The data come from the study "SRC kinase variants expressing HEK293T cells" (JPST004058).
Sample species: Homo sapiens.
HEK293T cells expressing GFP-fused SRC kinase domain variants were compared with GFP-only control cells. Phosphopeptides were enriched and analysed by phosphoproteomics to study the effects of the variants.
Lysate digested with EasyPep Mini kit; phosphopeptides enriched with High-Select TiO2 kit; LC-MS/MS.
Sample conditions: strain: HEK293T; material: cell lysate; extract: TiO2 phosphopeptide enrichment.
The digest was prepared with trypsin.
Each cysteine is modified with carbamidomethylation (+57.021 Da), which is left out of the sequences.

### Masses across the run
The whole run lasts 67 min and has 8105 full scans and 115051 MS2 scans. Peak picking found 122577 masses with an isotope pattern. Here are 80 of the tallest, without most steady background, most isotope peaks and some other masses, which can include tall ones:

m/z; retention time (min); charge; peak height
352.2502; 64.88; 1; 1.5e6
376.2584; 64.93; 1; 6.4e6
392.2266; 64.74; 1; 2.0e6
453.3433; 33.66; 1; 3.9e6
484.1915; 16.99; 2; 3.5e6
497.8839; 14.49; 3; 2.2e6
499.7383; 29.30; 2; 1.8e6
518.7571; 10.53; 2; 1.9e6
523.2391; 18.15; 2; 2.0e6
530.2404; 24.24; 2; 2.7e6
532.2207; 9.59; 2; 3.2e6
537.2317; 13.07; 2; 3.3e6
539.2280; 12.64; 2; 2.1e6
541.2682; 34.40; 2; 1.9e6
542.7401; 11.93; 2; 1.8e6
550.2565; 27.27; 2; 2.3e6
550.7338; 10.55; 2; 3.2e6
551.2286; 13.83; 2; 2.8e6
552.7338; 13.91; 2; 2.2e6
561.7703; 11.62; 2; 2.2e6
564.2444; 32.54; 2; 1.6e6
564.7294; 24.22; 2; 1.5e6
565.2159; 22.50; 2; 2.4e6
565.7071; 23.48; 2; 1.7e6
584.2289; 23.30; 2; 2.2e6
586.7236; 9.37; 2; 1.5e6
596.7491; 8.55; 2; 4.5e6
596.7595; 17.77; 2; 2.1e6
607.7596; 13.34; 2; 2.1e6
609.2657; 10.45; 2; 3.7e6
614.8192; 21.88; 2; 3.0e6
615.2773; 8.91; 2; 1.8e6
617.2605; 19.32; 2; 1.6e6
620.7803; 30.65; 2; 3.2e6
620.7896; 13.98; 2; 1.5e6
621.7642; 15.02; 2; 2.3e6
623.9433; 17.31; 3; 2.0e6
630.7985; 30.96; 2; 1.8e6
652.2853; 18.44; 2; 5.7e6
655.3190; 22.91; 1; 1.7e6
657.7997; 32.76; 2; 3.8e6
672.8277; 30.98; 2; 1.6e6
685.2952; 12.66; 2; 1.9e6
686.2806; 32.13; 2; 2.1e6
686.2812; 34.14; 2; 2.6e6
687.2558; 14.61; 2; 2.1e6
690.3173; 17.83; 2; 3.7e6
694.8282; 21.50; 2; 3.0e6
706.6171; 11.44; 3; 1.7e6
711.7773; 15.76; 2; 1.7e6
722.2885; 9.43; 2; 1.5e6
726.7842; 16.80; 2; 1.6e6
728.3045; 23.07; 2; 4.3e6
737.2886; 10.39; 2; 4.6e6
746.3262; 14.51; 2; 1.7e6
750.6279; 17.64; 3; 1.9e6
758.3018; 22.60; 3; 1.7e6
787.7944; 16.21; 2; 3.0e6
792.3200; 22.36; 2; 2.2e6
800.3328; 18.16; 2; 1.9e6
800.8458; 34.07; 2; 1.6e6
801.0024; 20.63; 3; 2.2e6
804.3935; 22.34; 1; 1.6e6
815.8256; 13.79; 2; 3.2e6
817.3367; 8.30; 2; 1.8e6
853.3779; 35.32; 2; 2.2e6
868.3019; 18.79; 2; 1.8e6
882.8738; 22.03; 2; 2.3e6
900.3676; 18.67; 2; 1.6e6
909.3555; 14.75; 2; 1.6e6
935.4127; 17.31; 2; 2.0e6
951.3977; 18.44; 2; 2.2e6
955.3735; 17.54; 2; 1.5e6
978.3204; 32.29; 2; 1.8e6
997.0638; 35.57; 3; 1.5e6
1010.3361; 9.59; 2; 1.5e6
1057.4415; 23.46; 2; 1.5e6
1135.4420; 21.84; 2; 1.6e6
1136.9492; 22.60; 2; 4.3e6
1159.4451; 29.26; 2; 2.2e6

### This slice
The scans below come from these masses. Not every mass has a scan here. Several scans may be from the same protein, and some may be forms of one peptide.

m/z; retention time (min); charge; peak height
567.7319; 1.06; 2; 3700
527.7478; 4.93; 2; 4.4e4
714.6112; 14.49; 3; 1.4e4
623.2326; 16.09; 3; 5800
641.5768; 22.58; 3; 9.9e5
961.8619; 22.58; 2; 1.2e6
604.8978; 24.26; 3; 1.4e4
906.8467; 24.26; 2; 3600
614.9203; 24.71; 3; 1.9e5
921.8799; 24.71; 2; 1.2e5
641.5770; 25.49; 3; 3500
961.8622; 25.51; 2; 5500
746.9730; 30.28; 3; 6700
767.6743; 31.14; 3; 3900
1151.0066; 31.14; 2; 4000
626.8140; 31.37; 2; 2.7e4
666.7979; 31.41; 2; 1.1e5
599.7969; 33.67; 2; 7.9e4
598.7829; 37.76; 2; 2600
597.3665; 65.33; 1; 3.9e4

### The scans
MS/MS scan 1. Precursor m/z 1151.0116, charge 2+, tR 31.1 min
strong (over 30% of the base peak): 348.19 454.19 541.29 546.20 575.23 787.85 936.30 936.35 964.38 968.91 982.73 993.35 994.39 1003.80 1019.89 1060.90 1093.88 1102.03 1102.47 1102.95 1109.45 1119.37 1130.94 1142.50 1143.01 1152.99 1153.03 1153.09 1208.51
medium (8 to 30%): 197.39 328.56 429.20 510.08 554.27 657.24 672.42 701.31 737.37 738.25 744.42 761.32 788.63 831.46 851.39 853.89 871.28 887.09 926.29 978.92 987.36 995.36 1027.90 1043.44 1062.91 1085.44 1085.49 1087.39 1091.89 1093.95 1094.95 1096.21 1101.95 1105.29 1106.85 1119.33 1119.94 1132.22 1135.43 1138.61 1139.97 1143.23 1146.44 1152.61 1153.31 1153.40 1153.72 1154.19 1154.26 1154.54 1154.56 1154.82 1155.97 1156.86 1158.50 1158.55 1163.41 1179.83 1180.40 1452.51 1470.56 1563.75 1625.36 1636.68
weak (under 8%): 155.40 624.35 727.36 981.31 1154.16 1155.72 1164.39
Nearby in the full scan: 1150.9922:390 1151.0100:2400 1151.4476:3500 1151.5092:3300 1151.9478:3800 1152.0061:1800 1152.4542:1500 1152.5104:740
Leading candidate: RSSPDDGNDVS[Phospho]PYSLSPVSNK (confidence 45%); alternatively RSS[Phospho]PDDGNDVSPYSLSPVSNK (confidence 10%); alternatively something else (confidence 45%)
Protein: Fizzy-related protein homolog (FZR1, Q9UM11), if the peptide is right
Assigned peaks for the leading candidate:
- y3, 348.19
- y7, 744.42
- y8, 831.46
- b18-17^2, 968.91
- b10, 1043.44
- prec-98^2, 1102.03
- prec-17^2, 1142.50
- b13-18, 1452.51
- b13, 1470.56

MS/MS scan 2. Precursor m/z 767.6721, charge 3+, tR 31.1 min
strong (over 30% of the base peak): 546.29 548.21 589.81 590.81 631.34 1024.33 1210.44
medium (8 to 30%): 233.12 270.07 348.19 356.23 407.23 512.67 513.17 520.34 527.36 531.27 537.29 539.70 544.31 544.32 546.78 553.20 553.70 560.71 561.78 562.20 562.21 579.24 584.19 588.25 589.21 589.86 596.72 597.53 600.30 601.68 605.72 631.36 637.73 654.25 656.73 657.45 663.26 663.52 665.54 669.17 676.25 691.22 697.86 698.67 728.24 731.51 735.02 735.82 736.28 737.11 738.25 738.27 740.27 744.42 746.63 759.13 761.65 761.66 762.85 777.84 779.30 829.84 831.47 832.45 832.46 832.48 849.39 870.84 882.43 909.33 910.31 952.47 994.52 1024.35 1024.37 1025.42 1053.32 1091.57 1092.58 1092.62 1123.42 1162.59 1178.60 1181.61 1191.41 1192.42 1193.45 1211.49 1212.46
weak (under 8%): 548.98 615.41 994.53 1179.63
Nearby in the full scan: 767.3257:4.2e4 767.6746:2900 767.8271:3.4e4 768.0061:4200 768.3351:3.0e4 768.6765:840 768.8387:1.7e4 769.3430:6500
Leading candidate: RSS[Phospho]PDDGNDVSPYSLSPVSNK (confidence 80%); alternatively RS[Phospho]SPDDGNDVSPYSLSPVSNK (confidence 20%)
Protein: Fizzy-related protein homolog (FZR1, Q9UM11)
Assigned peaks for the leading candidate:
- y3, 348.19
- y8-18^2, 407.23
- b9^2, 512.67
- y10-18^2, 537.29
- y5, 544.31
- y10^2, 546.29
- b10-18^2, 553.20
- b10-17^2, 553.70
- b10^2, 562.21
- y11^2, 589.81
- b11-18^2, 596.72
- b11^2, 605.72
- y6, 631.34
- b12^2, 654.25
- prec-98^3, 735.02
- b6, 738.25
- y7, 744.42
- prec-18^3, 761.66
- b14^2, 779.30
- y8, 831.47
- b16-17^2, 870.84
- y9, 994.52
- b9, 1024.33
- b10-98, 1025.42
- y10, 1091.57
- b10, 1123.42
- y11, 1178.60
- b11-18, 1192.42
- b11, 1210.44

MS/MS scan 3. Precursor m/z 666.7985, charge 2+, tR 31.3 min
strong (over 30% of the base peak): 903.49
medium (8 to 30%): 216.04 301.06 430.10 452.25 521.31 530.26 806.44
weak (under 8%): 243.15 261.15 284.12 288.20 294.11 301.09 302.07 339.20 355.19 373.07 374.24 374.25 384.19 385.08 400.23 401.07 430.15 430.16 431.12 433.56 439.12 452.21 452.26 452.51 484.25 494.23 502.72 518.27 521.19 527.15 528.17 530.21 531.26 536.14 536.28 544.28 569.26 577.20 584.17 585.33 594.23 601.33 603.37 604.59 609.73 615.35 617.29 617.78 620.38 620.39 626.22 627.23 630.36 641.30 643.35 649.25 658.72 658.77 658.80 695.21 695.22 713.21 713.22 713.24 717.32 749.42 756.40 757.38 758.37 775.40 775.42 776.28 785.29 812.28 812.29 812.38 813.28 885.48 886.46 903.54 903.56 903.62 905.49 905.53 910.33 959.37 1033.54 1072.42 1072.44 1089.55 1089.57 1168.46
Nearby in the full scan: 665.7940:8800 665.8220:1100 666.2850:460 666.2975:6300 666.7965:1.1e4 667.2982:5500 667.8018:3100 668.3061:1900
Leading candidate: Y[Phospho]GEPGEVFINK (confidence 99%)
Protein: Splicing factor, proline- and glutamine-rich (SFPQ, P23246)
Assigned peaks:
- a1, 216.04
- y2, 261.15
- b2, 301.06
- y3, 374.24
- b3, 430.10
- y8^2, 452.25
- y4, 521.31
- b4, 527.15
- int(PGEVF), 530.26
- y10-18^2, 536.28
- b5, 584.17
- y5, 620.38
- int(PGEVFI), 643.35
- b6-18, 695.21
- b6, 713.22
- y6, 749.42
- y7, 806.44
- b7, 812.29
- y8-18, 885.48
- y8-17, 886.46
- y8, 903.49
- b8, 959.37
- b9, 1072.44
- y10, 1089.57
- b10-18, 1168.46

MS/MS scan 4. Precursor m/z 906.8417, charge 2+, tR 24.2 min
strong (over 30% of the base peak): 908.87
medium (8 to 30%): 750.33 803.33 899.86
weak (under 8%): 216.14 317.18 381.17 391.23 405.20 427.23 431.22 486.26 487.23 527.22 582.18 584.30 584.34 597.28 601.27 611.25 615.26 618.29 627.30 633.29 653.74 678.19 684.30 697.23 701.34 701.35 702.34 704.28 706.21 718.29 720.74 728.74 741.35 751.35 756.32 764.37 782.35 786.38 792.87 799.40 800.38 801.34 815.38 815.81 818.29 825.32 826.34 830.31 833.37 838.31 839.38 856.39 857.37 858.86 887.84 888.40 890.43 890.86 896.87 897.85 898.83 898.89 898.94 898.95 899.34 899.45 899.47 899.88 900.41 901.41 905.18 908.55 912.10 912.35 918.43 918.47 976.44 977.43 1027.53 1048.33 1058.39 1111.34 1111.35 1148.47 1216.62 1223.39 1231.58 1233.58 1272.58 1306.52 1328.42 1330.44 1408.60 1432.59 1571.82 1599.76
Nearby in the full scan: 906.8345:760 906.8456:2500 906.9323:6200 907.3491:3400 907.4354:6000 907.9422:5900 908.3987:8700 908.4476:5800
Leading candidate: no confident match

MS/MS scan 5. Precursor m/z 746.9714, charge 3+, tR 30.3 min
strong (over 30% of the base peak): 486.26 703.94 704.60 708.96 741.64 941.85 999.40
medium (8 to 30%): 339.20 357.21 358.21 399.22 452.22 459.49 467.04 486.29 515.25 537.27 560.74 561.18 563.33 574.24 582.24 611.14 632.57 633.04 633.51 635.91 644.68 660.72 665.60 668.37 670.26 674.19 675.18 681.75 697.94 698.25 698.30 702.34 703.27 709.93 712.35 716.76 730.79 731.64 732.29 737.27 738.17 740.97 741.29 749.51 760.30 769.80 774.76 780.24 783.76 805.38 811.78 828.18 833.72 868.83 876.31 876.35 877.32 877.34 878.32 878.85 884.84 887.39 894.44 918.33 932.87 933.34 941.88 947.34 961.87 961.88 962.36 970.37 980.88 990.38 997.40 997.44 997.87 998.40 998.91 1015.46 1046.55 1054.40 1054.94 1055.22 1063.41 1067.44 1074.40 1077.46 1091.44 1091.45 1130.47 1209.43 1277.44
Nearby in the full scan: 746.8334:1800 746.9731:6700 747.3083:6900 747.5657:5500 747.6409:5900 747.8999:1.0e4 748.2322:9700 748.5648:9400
Leading candidate: DKLESEMEDAY[Phospho]HEHQANL (confidence 85%); alternatively something else (confidence 15%)
Protein: Splicing factor, proline- and glutamine-rich (SFPQ, P23246)
Assigned peaks:
- b3-18, 339.20
- b3, 357.21
- b4, 486.26
- prec-18^3, 740.97
- prec-17^3, 741.29
- y12-18^2, 760.30
- y14^2, 877.32
- y15-17^2, 933.34
- y15^2, 941.85
- b15^2, 961.87
- b16^2, 997.40
- y16^2, 998.40
- b17^2, 1054.40
- y8-17, 1074.40
- b9, 1077.46
- y8, 1091.44
- b10-18, 1130.47

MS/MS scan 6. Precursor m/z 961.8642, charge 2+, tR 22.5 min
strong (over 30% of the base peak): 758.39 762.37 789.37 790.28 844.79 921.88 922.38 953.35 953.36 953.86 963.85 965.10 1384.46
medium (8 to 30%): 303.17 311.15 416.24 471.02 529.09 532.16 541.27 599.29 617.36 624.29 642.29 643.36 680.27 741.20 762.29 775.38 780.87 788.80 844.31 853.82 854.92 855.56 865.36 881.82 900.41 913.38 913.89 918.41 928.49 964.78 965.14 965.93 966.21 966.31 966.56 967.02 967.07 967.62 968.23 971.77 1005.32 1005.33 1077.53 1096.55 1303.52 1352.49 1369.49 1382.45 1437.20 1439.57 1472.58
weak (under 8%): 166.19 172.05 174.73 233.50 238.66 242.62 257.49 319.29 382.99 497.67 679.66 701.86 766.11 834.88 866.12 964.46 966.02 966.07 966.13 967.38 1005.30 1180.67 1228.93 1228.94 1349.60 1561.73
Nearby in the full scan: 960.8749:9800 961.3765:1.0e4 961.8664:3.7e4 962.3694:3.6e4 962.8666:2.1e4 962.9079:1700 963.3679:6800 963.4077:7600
Leading candidate: FAQHGTFEY[Phospho]EY[Phospho]SQR (confidence 85%); alternatively FAQHGTFEY[Phospho]EYS[Phospho]QR (confidence 5%)
Protein: Splicing factor, proline- and glutamine-rich (SFPQ, P23246)
Assigned peaks for the leading candidate:
- y2, 303.17
- b6-18, 624.29
- b6, 642.29
- y5, 762.29
- b7, 789.37
- y12-17^2, 844.31
- b8-18, 900.41
- b8, 918.41
- prec-17^2, 953.35
- y6, 1005.32
- y9, 1382.45

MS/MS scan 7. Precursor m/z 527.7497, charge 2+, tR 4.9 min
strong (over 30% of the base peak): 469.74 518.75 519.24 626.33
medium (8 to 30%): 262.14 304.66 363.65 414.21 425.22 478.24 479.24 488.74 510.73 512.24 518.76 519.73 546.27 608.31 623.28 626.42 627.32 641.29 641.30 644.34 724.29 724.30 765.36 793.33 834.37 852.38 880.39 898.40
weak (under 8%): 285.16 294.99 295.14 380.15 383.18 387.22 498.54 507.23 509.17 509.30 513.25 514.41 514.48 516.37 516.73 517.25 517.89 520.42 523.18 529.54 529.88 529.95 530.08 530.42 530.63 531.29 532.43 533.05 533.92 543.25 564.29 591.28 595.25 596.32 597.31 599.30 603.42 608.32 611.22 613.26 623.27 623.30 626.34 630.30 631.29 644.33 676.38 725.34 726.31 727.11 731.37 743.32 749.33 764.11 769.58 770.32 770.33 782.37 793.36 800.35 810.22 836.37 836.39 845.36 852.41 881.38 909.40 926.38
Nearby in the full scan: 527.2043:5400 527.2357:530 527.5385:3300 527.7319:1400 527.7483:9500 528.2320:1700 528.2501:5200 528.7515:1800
Leading candidate: QREESYSR (confidence 99%)
Protein: Splicing factor, proline- and glutamine-rich (SFPQ, P23246)
Assigned peaks:
- b2, 285.16
- b3, 414.21
- y3, 425.22
- y4, 512.24
- prec-18^2, 518.75
- prec-17^2, 519.24
- b4, 543.25
- b5-17, 613.26
- y5-18, 623.28
- b5, 630.30
- y5, 641.29
- y6, 770.33
- b6, 793.36
- a7, 852.38
- b7, 880.39
- y7-17, 909.40

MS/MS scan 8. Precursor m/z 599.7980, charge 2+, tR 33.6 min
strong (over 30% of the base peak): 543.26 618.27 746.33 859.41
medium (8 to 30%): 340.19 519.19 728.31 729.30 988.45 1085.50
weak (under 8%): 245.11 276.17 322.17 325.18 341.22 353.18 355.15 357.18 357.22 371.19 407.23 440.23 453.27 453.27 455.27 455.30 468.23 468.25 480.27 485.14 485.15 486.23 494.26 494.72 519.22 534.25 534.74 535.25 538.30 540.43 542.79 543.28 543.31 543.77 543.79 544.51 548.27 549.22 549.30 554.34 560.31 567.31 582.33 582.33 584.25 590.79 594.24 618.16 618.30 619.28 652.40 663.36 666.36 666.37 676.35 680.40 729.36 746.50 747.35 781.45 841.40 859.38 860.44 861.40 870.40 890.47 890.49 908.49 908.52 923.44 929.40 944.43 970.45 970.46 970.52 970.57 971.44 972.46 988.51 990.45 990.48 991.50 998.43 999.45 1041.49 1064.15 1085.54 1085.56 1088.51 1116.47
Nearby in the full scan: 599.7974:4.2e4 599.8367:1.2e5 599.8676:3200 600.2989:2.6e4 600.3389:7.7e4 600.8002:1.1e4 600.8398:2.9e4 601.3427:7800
Leading candidate: LPELQVY[Phospho]TR (confidence 99%)
Protein: Surfeit locus protein 2 (SURF2, Q15527)
Assigned peaks:
- b3-18, 322.17
- b3, 340.19
- int(LQV), 341.22
- int(ELQ), 371.19
- b4, 453.27
- int(PELQ), 468.25
- y7^2, 494.72
- y3, 519.19
- y8-18^2, 534.25
- y8-17^2, 534.74
- y8^2, 543.26
- int(PELQV), 567.31
- prec-18^2, 590.79
- y4, 618.27
- a6, 652.40
- b6, 680.40
- y5-18, 728.31
- y5-17, 729.30
- y5, 746.33
- y6-18, 841.40
- y6, 859.41
- b7, 923.44
- y7-18, 970.45
- y7-17, 971.44
- y7, 988.45
- y8, 1085.50

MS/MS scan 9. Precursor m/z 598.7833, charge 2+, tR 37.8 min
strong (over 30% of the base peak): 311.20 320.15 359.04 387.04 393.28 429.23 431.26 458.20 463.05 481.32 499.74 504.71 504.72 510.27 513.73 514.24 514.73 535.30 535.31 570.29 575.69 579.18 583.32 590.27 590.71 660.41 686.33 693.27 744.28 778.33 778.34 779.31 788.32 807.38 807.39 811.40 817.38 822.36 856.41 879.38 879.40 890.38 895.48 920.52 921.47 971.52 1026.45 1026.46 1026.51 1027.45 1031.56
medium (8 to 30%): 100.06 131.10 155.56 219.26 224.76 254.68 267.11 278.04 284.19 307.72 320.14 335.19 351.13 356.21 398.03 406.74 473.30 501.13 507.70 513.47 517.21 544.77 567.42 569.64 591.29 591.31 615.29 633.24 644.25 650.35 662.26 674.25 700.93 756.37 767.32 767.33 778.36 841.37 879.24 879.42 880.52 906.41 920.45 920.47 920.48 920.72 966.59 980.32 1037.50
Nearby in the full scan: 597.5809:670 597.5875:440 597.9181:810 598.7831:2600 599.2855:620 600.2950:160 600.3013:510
Leading candidate: GLFTY[Phospho]SLSTK (confidence 90%)
Protein: Fizzy-related protein homolog (FZR1, Q9UM11)
Assigned peaks:
- y3, 335.19
- y8-18^2, 504.72
- y8^2, 513.73
- y5, 535.30
- prec-17^2, 590.27
- b5-18, 644.25
- b5, 662.26
- y6, 778.34
- y7, 879.38
- y8, 1026.46

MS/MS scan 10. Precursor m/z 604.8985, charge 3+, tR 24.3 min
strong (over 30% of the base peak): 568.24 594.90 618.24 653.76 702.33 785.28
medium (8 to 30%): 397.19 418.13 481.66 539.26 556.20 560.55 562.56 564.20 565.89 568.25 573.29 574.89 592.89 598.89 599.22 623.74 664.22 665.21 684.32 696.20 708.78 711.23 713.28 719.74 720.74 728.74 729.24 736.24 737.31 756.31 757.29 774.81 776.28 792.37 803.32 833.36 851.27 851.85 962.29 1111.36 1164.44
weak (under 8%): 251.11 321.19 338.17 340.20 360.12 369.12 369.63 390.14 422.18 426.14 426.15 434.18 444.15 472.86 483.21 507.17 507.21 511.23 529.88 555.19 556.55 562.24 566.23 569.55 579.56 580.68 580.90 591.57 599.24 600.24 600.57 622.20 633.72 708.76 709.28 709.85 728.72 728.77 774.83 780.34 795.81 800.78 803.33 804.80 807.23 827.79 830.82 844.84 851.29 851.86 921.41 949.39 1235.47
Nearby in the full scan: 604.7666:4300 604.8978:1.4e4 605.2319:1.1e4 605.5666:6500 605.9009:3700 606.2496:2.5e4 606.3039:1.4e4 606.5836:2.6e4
Relative to scan 5, this peptide measures about 426.22 Da lighter. Shifted by that mass, divided by the ion's charge: scan 5's y8 to 665.21 (y4 here), y14^2 to 664.22 (y10^2 here), y15^2 to 728.74 (y11^2 here), y16^2 to 785.28 (y12^2 here).
Leading candidate: DKLESEMEDAY[Phospho]HEH (confidence 99%)
Protein: Splicing factor, proline- and glutamine-rich (SFPQ, P23246)
Assigned peaks:
- y3, 422.18
- y6^2, 426.14
- y7-18^2, 481.66
- b10-17^2, 566.23
- b5, 573.29
- prec-18^3, 598.89
- prec-17^3, 599.22
- y10^2, 664.22
- y4, 665.21
- b6-18, 684.32
- b6, 702.33
- y11-18^2, 719.74
- y11^2, 728.74
- y11^2 iso1, 729.24
- y5, 736.24
- y12-18^2, 776.28
- y12^2, 785.28
- b7, 833.36
- y6, 851.27
- y7-18, 962.29
- y8, 1111.36

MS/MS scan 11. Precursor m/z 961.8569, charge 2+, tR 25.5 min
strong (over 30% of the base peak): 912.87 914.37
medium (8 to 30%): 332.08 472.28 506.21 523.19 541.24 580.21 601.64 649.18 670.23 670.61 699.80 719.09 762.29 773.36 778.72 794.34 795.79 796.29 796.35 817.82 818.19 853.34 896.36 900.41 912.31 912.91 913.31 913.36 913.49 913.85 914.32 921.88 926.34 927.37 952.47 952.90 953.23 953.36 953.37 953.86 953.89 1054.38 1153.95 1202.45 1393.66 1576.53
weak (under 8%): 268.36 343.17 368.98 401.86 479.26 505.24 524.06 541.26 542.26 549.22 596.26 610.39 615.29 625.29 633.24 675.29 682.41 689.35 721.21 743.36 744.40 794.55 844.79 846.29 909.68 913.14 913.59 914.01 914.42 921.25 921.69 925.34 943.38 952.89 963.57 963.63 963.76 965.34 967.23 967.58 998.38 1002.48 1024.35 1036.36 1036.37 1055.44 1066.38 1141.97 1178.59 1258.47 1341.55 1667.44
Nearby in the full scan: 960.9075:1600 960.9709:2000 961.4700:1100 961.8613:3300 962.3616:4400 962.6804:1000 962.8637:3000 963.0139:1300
Leading candidate: FAQHGT[Phospho]FEYEY[Phospho]SQR (confidence 90%)
Protein: Splicing factor, proline- and glutamine-rich (SFPQ, P23246)
Assigned peaks:
- b5, 541.26
- y4, 633.24
- y5, 762.29
- b8-98, 900.41
- prec-98^2, 912.87
- y6, 925.34
- prec-17^2, 953.36
- prec-17^2 iso1, 953.86
- b8, 998.38
- y7-18, 1036.37
- y7, 1054.38
- y11, 1576.53

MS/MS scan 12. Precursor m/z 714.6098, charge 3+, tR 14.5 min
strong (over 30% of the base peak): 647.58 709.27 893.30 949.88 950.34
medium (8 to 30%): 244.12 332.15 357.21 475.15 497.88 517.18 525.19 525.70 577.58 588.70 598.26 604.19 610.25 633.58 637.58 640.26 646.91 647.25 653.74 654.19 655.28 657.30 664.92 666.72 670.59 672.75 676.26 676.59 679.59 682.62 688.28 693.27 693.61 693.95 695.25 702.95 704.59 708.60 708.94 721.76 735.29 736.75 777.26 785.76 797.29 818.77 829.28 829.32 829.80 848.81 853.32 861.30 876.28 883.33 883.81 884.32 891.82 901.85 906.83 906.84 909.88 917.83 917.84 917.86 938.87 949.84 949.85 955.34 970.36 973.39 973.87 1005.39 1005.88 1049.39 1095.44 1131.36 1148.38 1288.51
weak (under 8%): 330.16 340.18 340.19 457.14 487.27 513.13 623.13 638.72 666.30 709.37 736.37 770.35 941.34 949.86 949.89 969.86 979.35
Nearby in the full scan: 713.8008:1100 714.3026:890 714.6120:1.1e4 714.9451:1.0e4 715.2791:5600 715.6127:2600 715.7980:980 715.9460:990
Leading candidate: DKLESEM[Oxidation]EDAY[Phospho]HEHQAN (confidence 70%); alternatively something else (confidence 30%)
Protein: Splicing factor, proline- and glutamine-rich (SFPQ, P23246), if the peptide is right
Assigned peaks:
- y3, 332.15
- b3-17, 340.19
- y8^2, 525.19
- y5, 598.26
- y10-17^2, 638.72
- y16^3, 676.26
- prec-64^3, 693.27
- b11-18^2, 695.25
- prec-18^3, 708.60
- prec-17^3, 708.94
- y14-18^2, 884.32
- y14^2, 893.30
- y15-17^2, 941.34
- y15^2, 949.85
- b15^2, 969.86
- b15^2 iso1, 970.36
- b16^2, 1005.39
- y8, 1049.39

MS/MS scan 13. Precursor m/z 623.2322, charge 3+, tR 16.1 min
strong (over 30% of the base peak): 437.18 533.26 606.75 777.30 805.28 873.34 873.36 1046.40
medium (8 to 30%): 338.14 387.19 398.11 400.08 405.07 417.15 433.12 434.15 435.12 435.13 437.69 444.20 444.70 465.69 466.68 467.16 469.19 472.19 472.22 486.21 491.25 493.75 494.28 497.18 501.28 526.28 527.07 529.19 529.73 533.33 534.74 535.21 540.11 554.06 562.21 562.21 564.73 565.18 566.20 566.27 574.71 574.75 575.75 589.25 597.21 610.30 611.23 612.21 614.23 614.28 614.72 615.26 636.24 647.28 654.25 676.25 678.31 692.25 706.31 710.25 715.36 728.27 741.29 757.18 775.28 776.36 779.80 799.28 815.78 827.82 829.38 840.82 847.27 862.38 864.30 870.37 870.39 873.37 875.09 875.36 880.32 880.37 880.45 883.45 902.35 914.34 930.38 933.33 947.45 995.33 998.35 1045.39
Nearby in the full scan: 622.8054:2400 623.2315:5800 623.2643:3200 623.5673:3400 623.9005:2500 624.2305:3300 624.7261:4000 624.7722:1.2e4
Leading candidate: MGGGGAMNM[Oxidation]GDPY[Phospho]GSGGQK (confidence 70%); alternatively MGGGGAM[Oxidation]NMGDPY[Phospho]GSGGQK (confidence 15%); alternatively something else (confidence 15%)
Protein: Splicing factor, proline- and glutamine-rich (SFPQ, P23246)
Assigned peaks for the leading candidate:
- y8^2, 437.18
- y6, 533.26
- b7, 562.21
- b8, 676.25
- y13-18^2, 710.25
- b9-18, 805.28
- y8, 873.36
- b10, 880.32
- b11, 995.33
- y10, 1045.39

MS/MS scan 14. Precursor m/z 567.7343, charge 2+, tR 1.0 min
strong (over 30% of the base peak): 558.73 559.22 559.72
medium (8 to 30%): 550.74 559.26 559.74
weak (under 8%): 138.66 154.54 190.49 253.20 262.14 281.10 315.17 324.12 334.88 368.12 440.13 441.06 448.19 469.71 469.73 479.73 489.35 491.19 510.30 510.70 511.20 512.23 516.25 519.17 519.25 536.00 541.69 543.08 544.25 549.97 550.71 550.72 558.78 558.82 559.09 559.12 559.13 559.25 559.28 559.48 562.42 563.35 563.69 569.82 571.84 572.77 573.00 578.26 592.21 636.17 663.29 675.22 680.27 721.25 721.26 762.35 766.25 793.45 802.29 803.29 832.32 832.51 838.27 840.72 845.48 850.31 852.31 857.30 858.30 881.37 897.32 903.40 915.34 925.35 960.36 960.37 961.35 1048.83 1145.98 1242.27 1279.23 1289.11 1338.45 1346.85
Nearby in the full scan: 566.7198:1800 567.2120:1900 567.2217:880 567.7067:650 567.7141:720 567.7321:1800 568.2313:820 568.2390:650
Relative to scan 7, this peptide measures about 79.97 Da heavier. Shifted by that mass: scan 7's b7 to 960.36, y4 to 592.21, y5 to 721.25, y6 to 850.31.
Leading candidate: QREESY[Phospho]SR (confidence 85%); alternatively something else (confidence 15%)
Protein: Splicing factor, proline- and glutamine-rich (SFPQ, P23246)
Assigned peaks:
- prec-18^2, 558.73
- prec-17^2, 559.22
- y4, 592.21
- y5, 721.25
- y6, 850.31
- b7, 960.36

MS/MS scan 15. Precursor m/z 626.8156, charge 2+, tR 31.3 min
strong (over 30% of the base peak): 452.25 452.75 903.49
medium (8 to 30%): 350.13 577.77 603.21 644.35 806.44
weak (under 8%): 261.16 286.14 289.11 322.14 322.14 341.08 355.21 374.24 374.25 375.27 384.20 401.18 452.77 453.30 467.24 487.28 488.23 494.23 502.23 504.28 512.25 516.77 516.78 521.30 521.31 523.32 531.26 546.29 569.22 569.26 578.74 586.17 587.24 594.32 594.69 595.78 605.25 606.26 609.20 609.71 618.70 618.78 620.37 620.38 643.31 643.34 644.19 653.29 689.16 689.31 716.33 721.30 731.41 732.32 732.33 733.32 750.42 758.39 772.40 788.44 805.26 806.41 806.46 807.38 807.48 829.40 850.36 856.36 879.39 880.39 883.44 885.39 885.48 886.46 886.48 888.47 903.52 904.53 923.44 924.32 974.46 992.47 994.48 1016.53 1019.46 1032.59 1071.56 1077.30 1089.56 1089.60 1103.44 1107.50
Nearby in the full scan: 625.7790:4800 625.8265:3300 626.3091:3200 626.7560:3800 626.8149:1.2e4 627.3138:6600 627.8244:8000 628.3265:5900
Compared with scan 3, the neutral mass is about 79.97 Da lighter. Shared peaks include that scan's y2, y3, y4, y5, y7, y8, y8^2 and y10. Moved by the same mass: scan 3's b3 to 350.13, b7 to 732.32, b8 to 879.39, b9 to 992.47.
Leading candidate: YGEPGEVFINK (confidence 99%)
Protein: Splicing factor, proline- and glutamine-rich (SFPQ, P23246)
Assigned peaks:
- y2, 261.16
- int(GEV), 286.14
- a3, 322.14
- b3, 350.13
- y3, 374.24
- y8^2, 452.25
- y4-17, 504.28
- y9^2, 516.77
- y4, 521.31
- y5, 620.38
- int(PGEVFI), 643.34
- y6-18, 731.41
- b7, 732.32
- y7-18, 788.44
- y7, 806.44
- b8, 879.39
- y8-18, 885.48
- y8-17, 886.46
- y8-18 iso1, 886.48
- y8, 903.49
- b9-18, 974.46
- b9, 992.47
- y10-18, 1071.56
- y10, 1089.56

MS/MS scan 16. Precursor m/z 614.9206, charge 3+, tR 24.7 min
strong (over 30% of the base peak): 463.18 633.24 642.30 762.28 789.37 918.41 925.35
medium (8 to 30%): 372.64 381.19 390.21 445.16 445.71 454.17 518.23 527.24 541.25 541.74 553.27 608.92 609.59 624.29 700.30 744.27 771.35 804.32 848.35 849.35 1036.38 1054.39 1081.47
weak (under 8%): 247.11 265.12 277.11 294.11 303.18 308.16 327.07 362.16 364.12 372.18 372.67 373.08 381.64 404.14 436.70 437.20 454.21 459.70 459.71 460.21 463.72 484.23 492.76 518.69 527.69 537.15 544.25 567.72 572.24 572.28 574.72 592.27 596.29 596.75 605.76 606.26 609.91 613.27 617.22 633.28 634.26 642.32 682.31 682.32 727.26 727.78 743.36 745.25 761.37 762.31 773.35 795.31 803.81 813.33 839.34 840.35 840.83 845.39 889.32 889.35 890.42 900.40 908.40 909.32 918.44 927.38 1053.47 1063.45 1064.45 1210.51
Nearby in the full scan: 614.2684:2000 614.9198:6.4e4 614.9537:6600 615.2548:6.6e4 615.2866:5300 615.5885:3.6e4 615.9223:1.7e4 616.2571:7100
Relative to scan 11, this peptide measures about 79.96 Da lighter. The peaks in common include scan 11's b5, y4, y5, y6 and y7. Moved by the same mass: that scan's b8 to 918.41.
Leading candidate: FAQHGTFEYEY[Phospho]SQR (confidence 99%)
Protein: Splicing factor, proline- and glutamine-rich (SFPQ, P23246)
Assigned peaks:
- y2, 303.18
- y5-18^2, 372.64
- y5^2, 381.64
- y3, 390.21
- y6-18^2, 454.17
- b8^2, 459.70
- b8^2 iso1, 460.21
- y6^2, 463.18
- b4, 484.23
- y7-18^2, 518.69
- y7^2, 527.69
- b5, 541.25
- b10-18^2, 596.75
- b10^2, 605.76
- b10^2 iso1, 606.26
- prec-18^3, 608.92
- b6-18, 624.29
- y4, 633.24
- b6, 642.30
- b11^2, 727.26
- y5-18, 744.27
- y5-17, 745.25
- y5, 762.28
- b7-18, 771.35
- b7, 789.37
- y12-18^2, 803.81
- y12-17^2, 804.32
- y13-18^2, 839.34
- y13^2, 848.35
- a8, 890.42
- b8-18, 900.40
- b8, 918.41
- y6, 925.35
- y7-18, 1036.38
- y7, 1054.39
- b9-18, 1063.45
- b9-17, 1064.45
- b9, 1081.47
- b10, 1210.51

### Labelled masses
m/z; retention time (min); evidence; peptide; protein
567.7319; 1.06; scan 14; QREESY[Phospho]SR; SFPQ
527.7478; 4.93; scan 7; QREESYSR; SFPQ
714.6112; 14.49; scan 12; DKLESEM[Oxidation]EDAY[Phospho]HEHQAN (uncertain); SFPQ, if the peptide is right
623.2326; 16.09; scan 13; MGGGGAMNM[Oxidation]GDPY[Phospho]GSGGQK (site uncertain); SFPQ
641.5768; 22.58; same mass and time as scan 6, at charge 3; FAQHGTFEY[Phospho]EY[Phospho]SQR (site uncertain); SFPQ
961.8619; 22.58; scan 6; FAQHGTFEY[Phospho]EY[Phospho]SQR (site uncertain); SFPQ
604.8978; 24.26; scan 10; DKLESEMEDAY[Phospho]HEH; SFPQ
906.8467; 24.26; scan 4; no label; -
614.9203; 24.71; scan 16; FAQHGTFEYEY[Phospho]SQR; SFPQ
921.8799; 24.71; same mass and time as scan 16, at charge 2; FAQHGTFEYEY[Phospho]SQR; SFPQ
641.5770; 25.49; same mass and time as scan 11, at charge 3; FAQHGT[Phospho]FEYEY[Phospho]SQR; SFPQ
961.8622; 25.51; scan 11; FAQHGT[Phospho]FEYEY[Phospho]SQR; SFPQ
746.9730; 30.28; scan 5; DKLESEMEDAY[Phospho]HEHQANL; SFPQ
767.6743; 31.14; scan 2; RSS[Phospho]PDDGNDVSPYSLSPVSNK (site uncertain); FZR1
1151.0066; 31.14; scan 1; RSSPDDGNDVS[Phospho]PYSLSPVSNK (only a guess); FZR1, if the peptide is right
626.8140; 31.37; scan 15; YGEPGEVFINK; SFPQ
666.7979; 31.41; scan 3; Y[Phospho]GEPGEVFINK; SFPQ
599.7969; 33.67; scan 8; LPELQVY[Phospho]TR; SURF2
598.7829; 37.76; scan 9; GLFTY[Phospho]SLSTK; FZR1
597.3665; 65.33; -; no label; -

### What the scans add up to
- Scans 2 and 9: 2 peptides of Fizzy-related protein homolog (FZR1, Q9UM11). These scans cover residues 126-156 of its 496 residues. Scan 1 may belong here too.
- Scans 3, 5, 6, 7, 10, 11, 13, 14, 15 and 16: 6 peptides of Splicing factor, proline- and glutamine-rich (SFPQ, P23246). These scans cover residues 320-330, 480-493, 517-534, 592-599 and 612-630 of its 707 residues. Scan 12 may belong here too.